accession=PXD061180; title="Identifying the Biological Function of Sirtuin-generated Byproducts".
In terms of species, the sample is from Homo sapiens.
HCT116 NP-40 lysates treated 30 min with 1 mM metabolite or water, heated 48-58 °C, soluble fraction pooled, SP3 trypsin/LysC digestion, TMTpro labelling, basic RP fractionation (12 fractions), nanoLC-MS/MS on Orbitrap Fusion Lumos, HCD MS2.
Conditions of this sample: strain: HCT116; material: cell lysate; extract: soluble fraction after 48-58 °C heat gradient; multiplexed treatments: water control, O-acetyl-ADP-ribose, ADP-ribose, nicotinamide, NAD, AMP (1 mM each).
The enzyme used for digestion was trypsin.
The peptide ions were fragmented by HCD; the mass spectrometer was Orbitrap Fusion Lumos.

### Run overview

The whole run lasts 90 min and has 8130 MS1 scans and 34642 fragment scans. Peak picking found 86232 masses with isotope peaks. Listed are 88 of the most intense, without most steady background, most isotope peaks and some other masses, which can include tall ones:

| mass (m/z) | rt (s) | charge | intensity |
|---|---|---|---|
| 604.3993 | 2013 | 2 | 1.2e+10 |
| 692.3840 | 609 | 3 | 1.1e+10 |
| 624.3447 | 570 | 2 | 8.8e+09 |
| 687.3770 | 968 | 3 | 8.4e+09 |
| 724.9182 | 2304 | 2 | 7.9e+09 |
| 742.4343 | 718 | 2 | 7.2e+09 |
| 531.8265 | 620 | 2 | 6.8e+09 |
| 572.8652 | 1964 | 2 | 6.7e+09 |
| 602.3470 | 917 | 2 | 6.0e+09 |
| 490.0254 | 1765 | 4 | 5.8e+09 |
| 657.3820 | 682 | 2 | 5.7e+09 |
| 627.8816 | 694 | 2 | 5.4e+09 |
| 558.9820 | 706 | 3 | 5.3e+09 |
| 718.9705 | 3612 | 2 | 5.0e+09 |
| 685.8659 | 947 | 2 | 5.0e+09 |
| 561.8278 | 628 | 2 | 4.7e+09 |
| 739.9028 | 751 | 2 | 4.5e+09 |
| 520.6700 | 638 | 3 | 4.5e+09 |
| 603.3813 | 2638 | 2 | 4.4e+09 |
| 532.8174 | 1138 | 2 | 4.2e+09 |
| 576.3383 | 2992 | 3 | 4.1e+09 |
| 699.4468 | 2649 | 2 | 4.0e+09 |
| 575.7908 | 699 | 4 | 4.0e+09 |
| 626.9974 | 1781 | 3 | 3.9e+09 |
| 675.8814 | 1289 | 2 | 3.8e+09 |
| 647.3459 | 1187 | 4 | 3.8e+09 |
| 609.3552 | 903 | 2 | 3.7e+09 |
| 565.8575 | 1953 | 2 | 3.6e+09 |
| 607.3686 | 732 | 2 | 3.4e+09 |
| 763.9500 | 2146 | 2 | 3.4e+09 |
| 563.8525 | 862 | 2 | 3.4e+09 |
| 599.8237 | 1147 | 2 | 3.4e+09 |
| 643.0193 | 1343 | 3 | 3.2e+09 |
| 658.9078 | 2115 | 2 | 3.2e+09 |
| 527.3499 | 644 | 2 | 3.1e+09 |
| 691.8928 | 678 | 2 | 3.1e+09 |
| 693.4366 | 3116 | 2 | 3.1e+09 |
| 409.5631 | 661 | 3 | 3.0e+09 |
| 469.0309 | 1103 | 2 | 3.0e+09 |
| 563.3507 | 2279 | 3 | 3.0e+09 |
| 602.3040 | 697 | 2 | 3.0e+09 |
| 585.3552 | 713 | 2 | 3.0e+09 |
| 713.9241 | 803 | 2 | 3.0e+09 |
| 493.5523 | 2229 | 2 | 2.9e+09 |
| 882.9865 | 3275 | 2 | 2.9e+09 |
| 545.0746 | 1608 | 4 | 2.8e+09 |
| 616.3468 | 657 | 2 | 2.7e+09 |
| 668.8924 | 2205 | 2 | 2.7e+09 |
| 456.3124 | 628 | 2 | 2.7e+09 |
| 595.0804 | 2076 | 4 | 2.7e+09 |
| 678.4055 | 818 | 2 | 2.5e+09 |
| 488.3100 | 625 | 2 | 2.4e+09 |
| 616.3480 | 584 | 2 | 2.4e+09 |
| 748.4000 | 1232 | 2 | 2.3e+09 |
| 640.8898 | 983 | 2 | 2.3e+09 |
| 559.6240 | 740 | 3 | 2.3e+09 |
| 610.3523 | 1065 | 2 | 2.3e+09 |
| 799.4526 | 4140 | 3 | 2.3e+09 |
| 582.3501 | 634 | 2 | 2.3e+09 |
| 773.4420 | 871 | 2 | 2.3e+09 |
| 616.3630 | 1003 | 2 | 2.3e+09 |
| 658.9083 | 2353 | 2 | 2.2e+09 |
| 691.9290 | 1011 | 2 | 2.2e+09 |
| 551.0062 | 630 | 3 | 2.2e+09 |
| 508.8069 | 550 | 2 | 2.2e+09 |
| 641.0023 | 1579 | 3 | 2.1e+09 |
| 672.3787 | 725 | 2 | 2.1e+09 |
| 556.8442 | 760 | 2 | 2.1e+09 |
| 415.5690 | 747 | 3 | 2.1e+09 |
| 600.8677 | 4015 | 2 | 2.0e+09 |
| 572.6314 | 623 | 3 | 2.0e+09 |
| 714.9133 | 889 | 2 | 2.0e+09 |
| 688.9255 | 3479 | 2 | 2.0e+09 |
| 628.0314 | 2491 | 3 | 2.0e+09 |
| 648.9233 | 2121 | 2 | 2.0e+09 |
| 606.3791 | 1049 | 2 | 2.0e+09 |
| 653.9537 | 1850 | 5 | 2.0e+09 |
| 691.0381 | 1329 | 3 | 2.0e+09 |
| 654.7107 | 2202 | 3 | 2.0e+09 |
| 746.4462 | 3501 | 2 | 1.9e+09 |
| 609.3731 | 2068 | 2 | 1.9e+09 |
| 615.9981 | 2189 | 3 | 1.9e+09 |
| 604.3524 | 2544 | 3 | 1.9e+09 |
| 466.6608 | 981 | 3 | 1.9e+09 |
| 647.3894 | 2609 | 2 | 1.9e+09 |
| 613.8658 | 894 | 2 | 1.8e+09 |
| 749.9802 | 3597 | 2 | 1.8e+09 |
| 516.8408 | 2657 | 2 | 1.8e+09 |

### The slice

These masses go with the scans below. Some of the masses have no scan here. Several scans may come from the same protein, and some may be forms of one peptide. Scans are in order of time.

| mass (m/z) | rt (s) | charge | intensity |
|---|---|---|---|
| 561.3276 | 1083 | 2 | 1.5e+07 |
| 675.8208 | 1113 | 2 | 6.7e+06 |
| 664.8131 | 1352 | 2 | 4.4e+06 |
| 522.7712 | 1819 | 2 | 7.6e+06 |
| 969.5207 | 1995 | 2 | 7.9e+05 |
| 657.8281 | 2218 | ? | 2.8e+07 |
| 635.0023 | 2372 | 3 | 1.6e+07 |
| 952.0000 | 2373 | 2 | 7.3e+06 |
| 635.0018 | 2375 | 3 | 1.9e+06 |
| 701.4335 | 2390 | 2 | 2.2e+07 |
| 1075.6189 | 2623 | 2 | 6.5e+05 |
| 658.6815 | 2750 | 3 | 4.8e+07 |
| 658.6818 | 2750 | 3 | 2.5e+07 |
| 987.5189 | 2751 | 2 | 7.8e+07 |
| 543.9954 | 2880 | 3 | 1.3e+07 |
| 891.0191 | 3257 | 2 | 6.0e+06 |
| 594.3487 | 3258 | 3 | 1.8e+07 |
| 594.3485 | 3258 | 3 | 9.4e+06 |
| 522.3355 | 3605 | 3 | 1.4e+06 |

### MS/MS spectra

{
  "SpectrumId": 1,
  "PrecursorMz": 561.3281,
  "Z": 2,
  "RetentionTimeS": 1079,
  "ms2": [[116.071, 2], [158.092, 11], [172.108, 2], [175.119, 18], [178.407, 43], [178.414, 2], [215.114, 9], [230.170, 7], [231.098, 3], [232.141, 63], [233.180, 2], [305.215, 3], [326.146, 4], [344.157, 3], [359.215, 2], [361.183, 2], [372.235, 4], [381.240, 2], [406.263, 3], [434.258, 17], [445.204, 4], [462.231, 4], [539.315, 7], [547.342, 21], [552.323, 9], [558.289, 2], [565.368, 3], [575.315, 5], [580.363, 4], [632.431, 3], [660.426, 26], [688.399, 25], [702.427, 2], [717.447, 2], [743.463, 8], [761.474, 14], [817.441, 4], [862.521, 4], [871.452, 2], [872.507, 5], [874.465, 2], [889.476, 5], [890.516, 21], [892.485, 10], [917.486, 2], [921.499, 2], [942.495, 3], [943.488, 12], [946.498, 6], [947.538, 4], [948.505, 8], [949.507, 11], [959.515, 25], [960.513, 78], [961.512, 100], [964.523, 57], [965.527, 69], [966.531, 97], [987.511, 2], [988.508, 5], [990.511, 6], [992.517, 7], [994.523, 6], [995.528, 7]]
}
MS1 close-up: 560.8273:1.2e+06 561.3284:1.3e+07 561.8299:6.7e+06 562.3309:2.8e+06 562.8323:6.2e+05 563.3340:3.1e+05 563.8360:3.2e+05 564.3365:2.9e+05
Proposed peptides:
- (+304.21)-ELLTEGR	fairly high, 95%
- (+304.21)-EILTEGR	very low, 5%
Annotated peaks for the first candidate:
158.09 → y1-NH3
175.12 → y1
215.11 → y2-NH3
232.14 → y2
305.22 → intact tag
344.16 → y3-NH3
361.18 → y3
406.26 → a1
434.26 → b1
445.20 → y4-NH3
462.23 → y4
547.34 → b2
552.32 → prec-H2O²⁺
558.29 → y5-NH3
575.32 → y5
632.43 → a3
660.43 → b3
688.40 → y6
743.46 → b4-H2O
761.47 → b4
862.52 → a5
872.51 → b5-H2O
890.52 → b5
947.54 → b6

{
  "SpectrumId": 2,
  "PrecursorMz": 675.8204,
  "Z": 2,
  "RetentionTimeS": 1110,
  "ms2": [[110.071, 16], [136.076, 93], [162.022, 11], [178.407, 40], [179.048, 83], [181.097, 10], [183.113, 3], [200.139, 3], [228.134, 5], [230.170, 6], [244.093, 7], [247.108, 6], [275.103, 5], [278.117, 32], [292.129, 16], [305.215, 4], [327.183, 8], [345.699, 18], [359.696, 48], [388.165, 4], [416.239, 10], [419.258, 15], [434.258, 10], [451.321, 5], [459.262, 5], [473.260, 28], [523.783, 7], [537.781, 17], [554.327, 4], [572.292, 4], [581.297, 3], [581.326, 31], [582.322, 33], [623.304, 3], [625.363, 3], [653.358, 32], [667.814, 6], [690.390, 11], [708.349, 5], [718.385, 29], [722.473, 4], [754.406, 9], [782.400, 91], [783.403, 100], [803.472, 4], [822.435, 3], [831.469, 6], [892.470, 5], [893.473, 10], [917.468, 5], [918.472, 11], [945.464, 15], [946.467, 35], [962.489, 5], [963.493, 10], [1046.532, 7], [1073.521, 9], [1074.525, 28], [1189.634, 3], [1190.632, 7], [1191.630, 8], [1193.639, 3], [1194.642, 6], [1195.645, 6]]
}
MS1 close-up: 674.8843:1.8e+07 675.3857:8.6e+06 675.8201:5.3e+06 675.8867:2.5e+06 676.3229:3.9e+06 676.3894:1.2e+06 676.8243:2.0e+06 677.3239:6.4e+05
Proposed peptides:
- (+304.21)-NYAEYQVC(+57.02)	high, 99%
Annotated peaks:
136.08 → immonium Y
179.05 → y1
278.12 → y2
305.22 → intact tag
388.17 → y3-H2O
419.26 → b1
554.33 → a2
582.32 → b2
625.36 → a3
653.36 → b3
754.41 → a4
782.40 → b4
917.47 → a5
945.46 → b5
1073.52 → b6

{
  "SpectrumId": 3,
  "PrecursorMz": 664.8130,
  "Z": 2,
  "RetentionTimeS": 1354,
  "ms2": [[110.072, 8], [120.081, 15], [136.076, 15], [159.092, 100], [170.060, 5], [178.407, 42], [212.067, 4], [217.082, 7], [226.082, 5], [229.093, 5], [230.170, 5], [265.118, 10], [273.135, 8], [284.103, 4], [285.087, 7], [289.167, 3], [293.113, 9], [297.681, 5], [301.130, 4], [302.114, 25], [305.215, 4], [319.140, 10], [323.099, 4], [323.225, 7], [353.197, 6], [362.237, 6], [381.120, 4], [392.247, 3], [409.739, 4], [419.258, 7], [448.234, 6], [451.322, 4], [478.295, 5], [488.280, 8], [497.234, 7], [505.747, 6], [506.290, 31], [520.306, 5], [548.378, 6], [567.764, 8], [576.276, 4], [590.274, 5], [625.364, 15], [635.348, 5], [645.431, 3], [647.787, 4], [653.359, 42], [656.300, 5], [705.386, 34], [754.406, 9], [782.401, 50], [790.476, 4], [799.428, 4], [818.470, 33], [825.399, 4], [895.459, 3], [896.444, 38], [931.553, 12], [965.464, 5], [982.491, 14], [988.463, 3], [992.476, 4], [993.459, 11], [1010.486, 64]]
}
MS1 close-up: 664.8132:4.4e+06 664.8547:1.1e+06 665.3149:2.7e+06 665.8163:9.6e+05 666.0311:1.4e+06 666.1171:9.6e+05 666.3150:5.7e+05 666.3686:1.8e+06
Proposed peptides:
- (+304.21)-GGSFENNWN	high, 99%
Annotated peaks:
120.08 → immonium F
159.09 → immonium W
229.09 → internal NN
301.13 → y2-H2O
302.11 → y2-NH3
305.22 → intact tag
319.14 → y2
362.24 → b1
419.26 → b2
478.30 → a3
488.28 → b3-H2O
506.29 → b3
625.36 → a4
635.35 → b4-H2O
653.36 → b4
656.30 → prec-NH3²⁺
754.41 → a5
782.40 → b5
896.44 → b6
982.49 → a7
992.48 → b7-H2O
993.46 → b7-NH3
1010.49 → b7

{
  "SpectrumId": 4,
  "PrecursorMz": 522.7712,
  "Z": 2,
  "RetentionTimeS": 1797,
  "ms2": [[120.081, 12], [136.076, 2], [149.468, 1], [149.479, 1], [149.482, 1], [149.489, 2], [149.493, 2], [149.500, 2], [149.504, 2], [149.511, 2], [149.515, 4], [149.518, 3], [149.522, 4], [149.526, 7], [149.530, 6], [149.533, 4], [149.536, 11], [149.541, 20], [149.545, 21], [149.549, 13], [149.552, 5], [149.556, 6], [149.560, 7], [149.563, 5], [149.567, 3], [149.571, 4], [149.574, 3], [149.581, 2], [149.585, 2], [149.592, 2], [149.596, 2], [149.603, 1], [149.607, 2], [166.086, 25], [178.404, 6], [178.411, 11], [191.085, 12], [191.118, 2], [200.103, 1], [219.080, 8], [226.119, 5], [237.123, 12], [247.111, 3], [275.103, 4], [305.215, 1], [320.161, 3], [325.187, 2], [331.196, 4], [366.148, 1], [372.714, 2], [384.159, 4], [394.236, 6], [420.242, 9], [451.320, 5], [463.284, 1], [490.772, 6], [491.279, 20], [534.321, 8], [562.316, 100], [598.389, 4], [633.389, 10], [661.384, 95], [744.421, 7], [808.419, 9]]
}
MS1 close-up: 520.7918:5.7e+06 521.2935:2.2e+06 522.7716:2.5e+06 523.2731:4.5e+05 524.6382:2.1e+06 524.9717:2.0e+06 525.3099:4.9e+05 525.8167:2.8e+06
Proposed peptides:
- (+304.21)-DAAVM(+15.99)AF	high, 99%
Annotated peaks:
120.08 → immonium F
166.09 → y1
191.09 → internal M(+15.99)A-CO
219.08 → internal M(+15.99)A
237.12 → y2
247.11 → internal VM(+15.99)
305.22 → intact tag
320.16 → y3-CH4SO
366.15 → y3-H2O
384.16 → y3
420.24 → b1
463.28 → a2
490.77 → prec-CH4SO²⁺
491.28 → b2
534.32 → a3
562.32 → b3
633.39 → a4
661.38 → b4
744.42 → b5-CH4SO
808.42 → b5

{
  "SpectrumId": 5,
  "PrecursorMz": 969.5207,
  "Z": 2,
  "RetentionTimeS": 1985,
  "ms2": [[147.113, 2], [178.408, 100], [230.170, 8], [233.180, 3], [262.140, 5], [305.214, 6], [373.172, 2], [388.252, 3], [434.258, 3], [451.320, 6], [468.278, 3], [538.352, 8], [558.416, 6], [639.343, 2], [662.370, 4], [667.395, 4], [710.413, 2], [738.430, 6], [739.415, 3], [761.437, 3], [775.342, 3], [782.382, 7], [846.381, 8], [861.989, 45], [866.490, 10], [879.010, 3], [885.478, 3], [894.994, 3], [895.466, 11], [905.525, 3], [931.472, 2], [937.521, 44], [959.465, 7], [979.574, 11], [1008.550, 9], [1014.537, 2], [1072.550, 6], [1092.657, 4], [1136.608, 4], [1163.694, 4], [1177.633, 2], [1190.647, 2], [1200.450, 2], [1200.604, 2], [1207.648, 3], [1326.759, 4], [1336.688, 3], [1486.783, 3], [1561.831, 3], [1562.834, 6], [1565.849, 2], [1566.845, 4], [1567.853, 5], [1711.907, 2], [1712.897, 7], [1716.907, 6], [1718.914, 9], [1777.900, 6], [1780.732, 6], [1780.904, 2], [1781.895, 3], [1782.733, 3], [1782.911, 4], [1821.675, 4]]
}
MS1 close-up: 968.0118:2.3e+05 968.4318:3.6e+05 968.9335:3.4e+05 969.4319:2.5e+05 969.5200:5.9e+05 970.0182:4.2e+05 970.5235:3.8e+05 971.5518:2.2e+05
Proposed peptides:
- (+304.21)-M(+15.99)C(+57.02)YAIIQAESK(+304.21)	high, 99%
Annotated peaks:
305.21 → intact tag
451.32 → y1
538.35 → y2
667.40 → y3
738.43 → y4
775.34 → b3
782.38 → b4-CH4SO
846.38 → b4
866.49 → y5
895.47 → b5-CH4SO
931.47 → a5
937.52 → prec-CH4SO²⁺
959.47 → b5
979.57 → y6
1008.55 → b6-CH4SO
1072.55 → b6
1092.66 → y7
1136.61 → b7-CH4SO
1163.69 → y8
1200.60 → b7
1207.65 → b8-CH4SO
1326.76 → y9
1336.69 → b9-CH4SO
1486.78 → y10

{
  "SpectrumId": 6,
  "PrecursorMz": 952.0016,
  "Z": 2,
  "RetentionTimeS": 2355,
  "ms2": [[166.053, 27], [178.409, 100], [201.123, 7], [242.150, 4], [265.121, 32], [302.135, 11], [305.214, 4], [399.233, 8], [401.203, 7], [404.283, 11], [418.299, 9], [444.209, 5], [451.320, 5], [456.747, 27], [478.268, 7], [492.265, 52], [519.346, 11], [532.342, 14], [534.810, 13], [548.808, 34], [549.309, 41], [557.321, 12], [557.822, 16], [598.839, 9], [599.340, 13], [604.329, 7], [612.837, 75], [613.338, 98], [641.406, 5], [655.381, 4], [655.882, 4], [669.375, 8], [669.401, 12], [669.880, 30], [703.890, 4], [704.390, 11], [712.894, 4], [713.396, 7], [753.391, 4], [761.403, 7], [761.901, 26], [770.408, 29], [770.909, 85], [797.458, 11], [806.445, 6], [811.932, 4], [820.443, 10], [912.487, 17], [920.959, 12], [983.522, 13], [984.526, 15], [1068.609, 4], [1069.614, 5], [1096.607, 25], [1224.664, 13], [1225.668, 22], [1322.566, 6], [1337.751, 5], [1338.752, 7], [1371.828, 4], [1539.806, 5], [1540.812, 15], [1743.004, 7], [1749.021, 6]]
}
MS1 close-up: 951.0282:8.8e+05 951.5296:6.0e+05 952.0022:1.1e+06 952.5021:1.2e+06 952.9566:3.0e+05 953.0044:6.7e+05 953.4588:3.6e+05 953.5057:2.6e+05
Proposed peptides:
- (+304.21)-VQHQDALQISDVVM(+15.99)	high, 99%
Annotated peaks:
166.05 → y1
201.12 → y2-CH4SO
265.12 → y2
302.14 → internal SDV
305.21 → intact tag
401.20 → internal SDVV
404.28 → b1
444.21 → internal QISD
532.34 → b2
548.81 → b7²⁺
549.31 → b7²⁺ iso1
604.33 → b8-NH3²⁺
612.84 → b8²⁺
613.34 → b8²⁺ iso1
641.41 → a3
669.38 → b9²⁺
669.40 → b3
703.89 → b10-H2O²⁺
712.89 → b10²⁺
713.40 → b10²⁺ iso1
761.40 → b11-H2O²⁺
761.90 → b11-NH3²⁺
770.41 → b11²⁺
797.46 → b4
912.49 → b5
983.52 → b6
984.53 → b6 iso1
1068.61 → a7
1069.61 → a7 iso1
1096.61 → b7
1224.66 → b8
1337.75 → b9
1338.75 → b9 iso1
1539.81 → b11

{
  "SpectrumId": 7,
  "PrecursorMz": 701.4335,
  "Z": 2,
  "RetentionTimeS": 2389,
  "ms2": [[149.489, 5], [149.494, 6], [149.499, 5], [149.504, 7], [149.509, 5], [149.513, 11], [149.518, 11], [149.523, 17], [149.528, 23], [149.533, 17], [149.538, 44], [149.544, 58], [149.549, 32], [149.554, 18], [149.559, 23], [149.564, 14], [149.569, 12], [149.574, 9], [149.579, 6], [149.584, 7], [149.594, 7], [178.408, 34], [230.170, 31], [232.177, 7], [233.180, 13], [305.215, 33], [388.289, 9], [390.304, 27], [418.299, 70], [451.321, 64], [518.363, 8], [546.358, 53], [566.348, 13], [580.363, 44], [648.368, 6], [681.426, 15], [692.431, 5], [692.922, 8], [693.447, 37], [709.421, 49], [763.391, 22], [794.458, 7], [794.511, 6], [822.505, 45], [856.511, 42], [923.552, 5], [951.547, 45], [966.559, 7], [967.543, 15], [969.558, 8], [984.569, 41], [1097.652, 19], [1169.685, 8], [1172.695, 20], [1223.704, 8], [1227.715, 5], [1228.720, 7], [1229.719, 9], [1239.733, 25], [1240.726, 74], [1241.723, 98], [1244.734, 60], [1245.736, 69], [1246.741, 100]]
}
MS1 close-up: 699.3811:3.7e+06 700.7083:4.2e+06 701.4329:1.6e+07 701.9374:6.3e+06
Proposed peptides:
- (+304.21)-LAGYLEK(+304.21)	fairly high, 90%
Annotated peaks:
305.22 → intact tag
390.30 → a1
418.30 → b1
451.32 → y1
518.36 → a3
546.36 → b3
580.36 → y2
681.43 → a4
692.43 → prec-H2O²⁺
692.92 → prec-NH3²⁺
693.45 → y3
709.42 → b4
794.51 → a5
822.51 → b5
856.51 → y4
923.55 → a6
951.55 → b6
966.56 → y6-H2O
967.54 → y6-NH3
984.57 → y6

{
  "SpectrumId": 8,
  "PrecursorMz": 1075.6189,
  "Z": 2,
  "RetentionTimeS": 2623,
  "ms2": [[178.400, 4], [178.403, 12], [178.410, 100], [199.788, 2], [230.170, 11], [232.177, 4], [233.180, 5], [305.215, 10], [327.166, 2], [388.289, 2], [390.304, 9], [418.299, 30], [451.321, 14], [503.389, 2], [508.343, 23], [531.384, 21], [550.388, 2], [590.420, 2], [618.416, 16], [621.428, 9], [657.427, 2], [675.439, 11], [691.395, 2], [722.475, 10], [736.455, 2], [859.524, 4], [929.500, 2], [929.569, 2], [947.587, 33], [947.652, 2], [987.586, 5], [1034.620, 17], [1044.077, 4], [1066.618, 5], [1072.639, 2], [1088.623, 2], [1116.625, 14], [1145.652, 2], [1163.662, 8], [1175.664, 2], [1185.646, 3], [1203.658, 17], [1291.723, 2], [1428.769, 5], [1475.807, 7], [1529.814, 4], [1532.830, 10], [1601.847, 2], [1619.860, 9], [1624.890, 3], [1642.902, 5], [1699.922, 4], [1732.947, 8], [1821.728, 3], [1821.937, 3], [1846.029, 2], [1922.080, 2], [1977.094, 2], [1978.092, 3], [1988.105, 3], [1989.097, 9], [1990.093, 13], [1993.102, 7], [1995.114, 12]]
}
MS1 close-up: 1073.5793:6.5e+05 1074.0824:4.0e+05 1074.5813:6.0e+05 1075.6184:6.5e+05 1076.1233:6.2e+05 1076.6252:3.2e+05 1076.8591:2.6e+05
Proposed peptides:
- (+304.21)-LLSGPSQESPQTLGK(+304.21)	high, 99%
Annotated peaks:
305.22 → intact tag
327.17 → internal PQT
390.30 → a1
418.30 → b1
451.32 → y1
503.39 → a2
508.34 → y2
531.38 → b2
590.42 → a3
618.42 → b3
621.43 → y3
657.43 → b4-H2O
675.44 → b4
722.48 → y4
859.52 → b6
929.57 → y6-H2O
947.59 → y6
987.59 → b7
1034.62 → y7
1066.62 → prec-H2O²⁺
1088.62 → a8
1116.63 → b8
1145.65 → y8-H2O
1163.66 → y8
1175.66 → a9
1185.65 → b9-H2O
1203.66 → b9
1291.72 → y9
1428.77 → b11
1475.81 → y11
1529.81 → b12
1532.83 → y12
1601.85 → y13-H2O
1619.86 → y13
1624.89 → b13-H2O
1642.90 → b13
1699.92 → b14
1732.95 → y14

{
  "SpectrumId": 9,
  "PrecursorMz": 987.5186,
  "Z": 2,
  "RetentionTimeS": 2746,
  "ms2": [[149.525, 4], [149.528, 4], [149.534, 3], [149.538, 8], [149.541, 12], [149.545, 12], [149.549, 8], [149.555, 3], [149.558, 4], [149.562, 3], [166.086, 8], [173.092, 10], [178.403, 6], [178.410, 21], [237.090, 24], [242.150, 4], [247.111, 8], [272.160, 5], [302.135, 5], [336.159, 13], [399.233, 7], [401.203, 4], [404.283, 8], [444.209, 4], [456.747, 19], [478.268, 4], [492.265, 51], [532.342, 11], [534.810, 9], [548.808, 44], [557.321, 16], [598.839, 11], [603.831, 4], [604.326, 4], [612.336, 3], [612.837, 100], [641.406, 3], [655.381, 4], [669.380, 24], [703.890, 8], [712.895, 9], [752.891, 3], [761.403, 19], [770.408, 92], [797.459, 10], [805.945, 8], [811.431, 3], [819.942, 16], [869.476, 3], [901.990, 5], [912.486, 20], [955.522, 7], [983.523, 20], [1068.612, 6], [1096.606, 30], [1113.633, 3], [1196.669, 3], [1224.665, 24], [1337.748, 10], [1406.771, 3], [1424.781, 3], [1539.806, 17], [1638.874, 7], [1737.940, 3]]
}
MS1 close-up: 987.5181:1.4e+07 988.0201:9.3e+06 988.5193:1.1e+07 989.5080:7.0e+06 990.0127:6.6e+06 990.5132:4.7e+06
Compared with scan 6, this peptide measures about 71.03 Da heavier. Recurring here: that scan's b7²⁺, b8, b8²⁺, b9, b9²⁺, b10²⁺, b11 and b11²⁺. Shifted by that mass: scan 6's y1 to 237.09 (y2 here), y2 to 336.16 (y3 here).
Proposed peptides:
- (+304.21)-VQHQDALQISDVVM(+15.99)A	high, 99%
Annotated peaks:
173.09 → y2-CH4SO
237.09 → y2
242.15 → internal LQ
247.11 → internal VM(+15.99)
272.16 → y3-CH4SO
302.14 → internal SDV
336.16 → y3
401.20 → internal SDVV
404.28 → b1
444.21 → internal QISD
532.34 → b2
548.81 → b7²⁺
603.83 → b8-H2O²⁺
604.33 → b8-NH3²⁺
612.84 → b8²⁺
641.41 → a3
669.38 → b9²⁺
703.89 → b10-H2O²⁺
712.90 → b10²⁺
761.40 → b11-H2O²⁺
770.41 → b11²⁺
797.46 → b4
811.43 → b12-NH3²⁺
819.94 → b12²⁺
869.48 → b13²⁺
912.49 → b5
955.52 → a6
983.52 → b6
1068.61 → a7
1096.61 → b7
1196.67 → a8
1224.67 → b8
1337.75 → b9
1406.77 → b10-H2O
1424.78 → b10
1539.81 → b11
1638.87 → b12
1737.94 → b13

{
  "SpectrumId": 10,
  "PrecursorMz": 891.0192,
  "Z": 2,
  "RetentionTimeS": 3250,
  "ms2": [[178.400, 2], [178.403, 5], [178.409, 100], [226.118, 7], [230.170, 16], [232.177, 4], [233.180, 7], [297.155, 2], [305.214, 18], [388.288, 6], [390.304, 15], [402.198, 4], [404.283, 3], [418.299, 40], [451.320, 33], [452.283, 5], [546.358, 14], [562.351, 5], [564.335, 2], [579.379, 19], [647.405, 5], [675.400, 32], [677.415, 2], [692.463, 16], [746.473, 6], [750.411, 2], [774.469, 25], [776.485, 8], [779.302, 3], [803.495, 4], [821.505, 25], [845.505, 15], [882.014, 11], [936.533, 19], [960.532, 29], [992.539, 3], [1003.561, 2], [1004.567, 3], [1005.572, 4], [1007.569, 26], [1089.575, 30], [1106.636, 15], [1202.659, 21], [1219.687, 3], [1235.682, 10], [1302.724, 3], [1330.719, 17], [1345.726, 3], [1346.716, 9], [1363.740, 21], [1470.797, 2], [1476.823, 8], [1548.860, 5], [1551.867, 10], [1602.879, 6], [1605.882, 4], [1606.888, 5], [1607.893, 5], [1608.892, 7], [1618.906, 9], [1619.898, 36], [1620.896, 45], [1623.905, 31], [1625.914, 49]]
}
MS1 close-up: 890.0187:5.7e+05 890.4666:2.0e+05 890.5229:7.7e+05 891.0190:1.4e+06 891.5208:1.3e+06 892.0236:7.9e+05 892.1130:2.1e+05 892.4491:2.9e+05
Proposed peptides:
- (+304.21)-IQEVADELQK(+304.21)	high, 99%
Annotated peaks:
305.21 → intact tag
390.30 → a1
418.30 → b1
451.32 → y1
546.36 → b2
562.35 → y2-NH3
579.38 → y2
647.41 → a3
675.40 → b3
692.46 → y3
746.47 → a4
774.47 → b4
803.50 → y4-H2O
821.51 → y4
845.51 → b5
882.01 → prec-H2O²⁺
936.53 → y5
960.53 → b6
1007.57 → y6
1089.58 → b7
1106.64 → y7
1202.66 → b8
1235.68 → y8
1302.72 → a9
1330.72 → b9
1345.73 → y9-H2O
1346.72 → y9-NH3
1363.74 → y9

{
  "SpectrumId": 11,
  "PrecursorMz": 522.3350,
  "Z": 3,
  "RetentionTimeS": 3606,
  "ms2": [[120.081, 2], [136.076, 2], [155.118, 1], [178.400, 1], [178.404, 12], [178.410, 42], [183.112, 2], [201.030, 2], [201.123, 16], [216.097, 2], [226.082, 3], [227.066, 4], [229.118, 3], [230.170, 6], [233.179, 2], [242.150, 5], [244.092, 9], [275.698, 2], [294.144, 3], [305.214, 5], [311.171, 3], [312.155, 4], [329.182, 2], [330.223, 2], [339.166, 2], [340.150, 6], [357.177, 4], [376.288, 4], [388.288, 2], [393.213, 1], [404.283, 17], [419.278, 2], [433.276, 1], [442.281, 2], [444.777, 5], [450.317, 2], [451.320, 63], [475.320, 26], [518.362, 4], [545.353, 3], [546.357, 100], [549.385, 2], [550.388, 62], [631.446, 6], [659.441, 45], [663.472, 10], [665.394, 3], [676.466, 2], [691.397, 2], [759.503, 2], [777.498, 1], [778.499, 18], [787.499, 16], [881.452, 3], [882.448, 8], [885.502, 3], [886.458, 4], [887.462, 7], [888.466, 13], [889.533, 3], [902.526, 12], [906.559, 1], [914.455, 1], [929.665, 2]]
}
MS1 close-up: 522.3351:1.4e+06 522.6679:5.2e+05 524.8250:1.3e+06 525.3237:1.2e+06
Proposed peptides:
- (+304.21)-VAALQN(+0.98)LVK(+304.21)	high, 99%
Annotated peaks:
201.12 → internal N(+0.98)L-CO
216.10 → internal QN(+0.98)-CO
229.12 → internal N(+0.98)L
242.15 → internal LQ
244.09 → internal QN(+0.98)
275.70 → y2²⁺
305.21 → intact tag
357.18 → internal LQN(+0.98)
376.29 → a1
404.28 → b1
451.32 → y1
475.32 → b2
518.36 → a3
546.36 → b3
550.39 → y2
631.45 → a4
659.44 → b4
663.47 → y3
759.50 → a5
778.50 → y4
787.50 → b5
885.50 → b6-NH3
889.53 → y5-NH3
902.53 → b6
906.56 → y5

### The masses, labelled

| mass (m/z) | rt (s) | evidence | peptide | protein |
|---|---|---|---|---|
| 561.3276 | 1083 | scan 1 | (+304.21)-ELLTEGR | KPNB1 (or a close relative) |
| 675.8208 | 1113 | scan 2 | (+304.21)-NYAEYQVC(+57.02) | KPNB1 |
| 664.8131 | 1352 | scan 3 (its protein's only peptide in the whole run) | (+304.21)-GGSFENNWN | PFKL (rests on one peptide) |
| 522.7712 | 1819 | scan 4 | (+304.21)-DAAVM(+15.99)AF | KPNB1 |
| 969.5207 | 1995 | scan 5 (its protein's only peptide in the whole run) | (+304.21)-M(+15.99)C(+57.02)YAIIQAESK(+304.21) | MIF4GD (rests on one peptide) |
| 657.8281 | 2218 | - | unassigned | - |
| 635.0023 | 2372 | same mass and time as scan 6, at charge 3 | (+304.21)-VQHQDALQISDVVM(+15.99) | KPNB1 |
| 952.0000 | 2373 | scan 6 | (+304.21)-VQHQDALQISDVVM(+15.99) | KPNB1 |
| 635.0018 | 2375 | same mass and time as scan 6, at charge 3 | (+304.21)-VQHQDALQISDVVM(+15.99) | KPNB1 |
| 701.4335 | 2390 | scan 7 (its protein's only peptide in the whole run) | (+304.21)-LAGYLEK(+304.21) | KRT35 (or a close relative), a contaminant (rests on one peptide) |
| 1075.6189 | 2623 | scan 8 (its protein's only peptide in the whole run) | (+304.21)-LLSGPSQESPQTLGK(+304.21) | REPIN1 (rests on one peptide) |
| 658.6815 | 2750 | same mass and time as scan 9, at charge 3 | (+304.21)-VQHQDALQISDVVM(+15.99)A | KPNB1 |
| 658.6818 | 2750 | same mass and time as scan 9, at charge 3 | (+304.21)-VQHQDALQISDVVM(+15.99)A | KPNB1 |
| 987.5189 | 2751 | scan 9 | (+304.21)-VQHQDALQISDVVM(+15.99)A | KPNB1 |
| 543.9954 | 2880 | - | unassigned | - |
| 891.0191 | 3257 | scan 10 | (+304.21)-IQEVADELQK(+304.21) | ARF4 |
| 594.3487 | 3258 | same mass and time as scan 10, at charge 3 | (+304.21)-IQEVADELQK(+304.21) | ARF4 |
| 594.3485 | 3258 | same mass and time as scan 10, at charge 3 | (+304.21)-IQEVADELQK(+304.21) | ARF4 |
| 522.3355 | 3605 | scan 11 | (+304.21)-VAALQN(+0.98)LVK(+304.21) | KPNB1 |

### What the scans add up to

- Scans 1, 2, 4, 6, 9 and 11: 6 peptides of Importin subunit beta-1 (KPNB1, Q14974). These scans cover residues 235-243, 384-390, 595-609, 660-667 and 845-851 of its 876 residues. 1 of the peptides could also come from a close relative.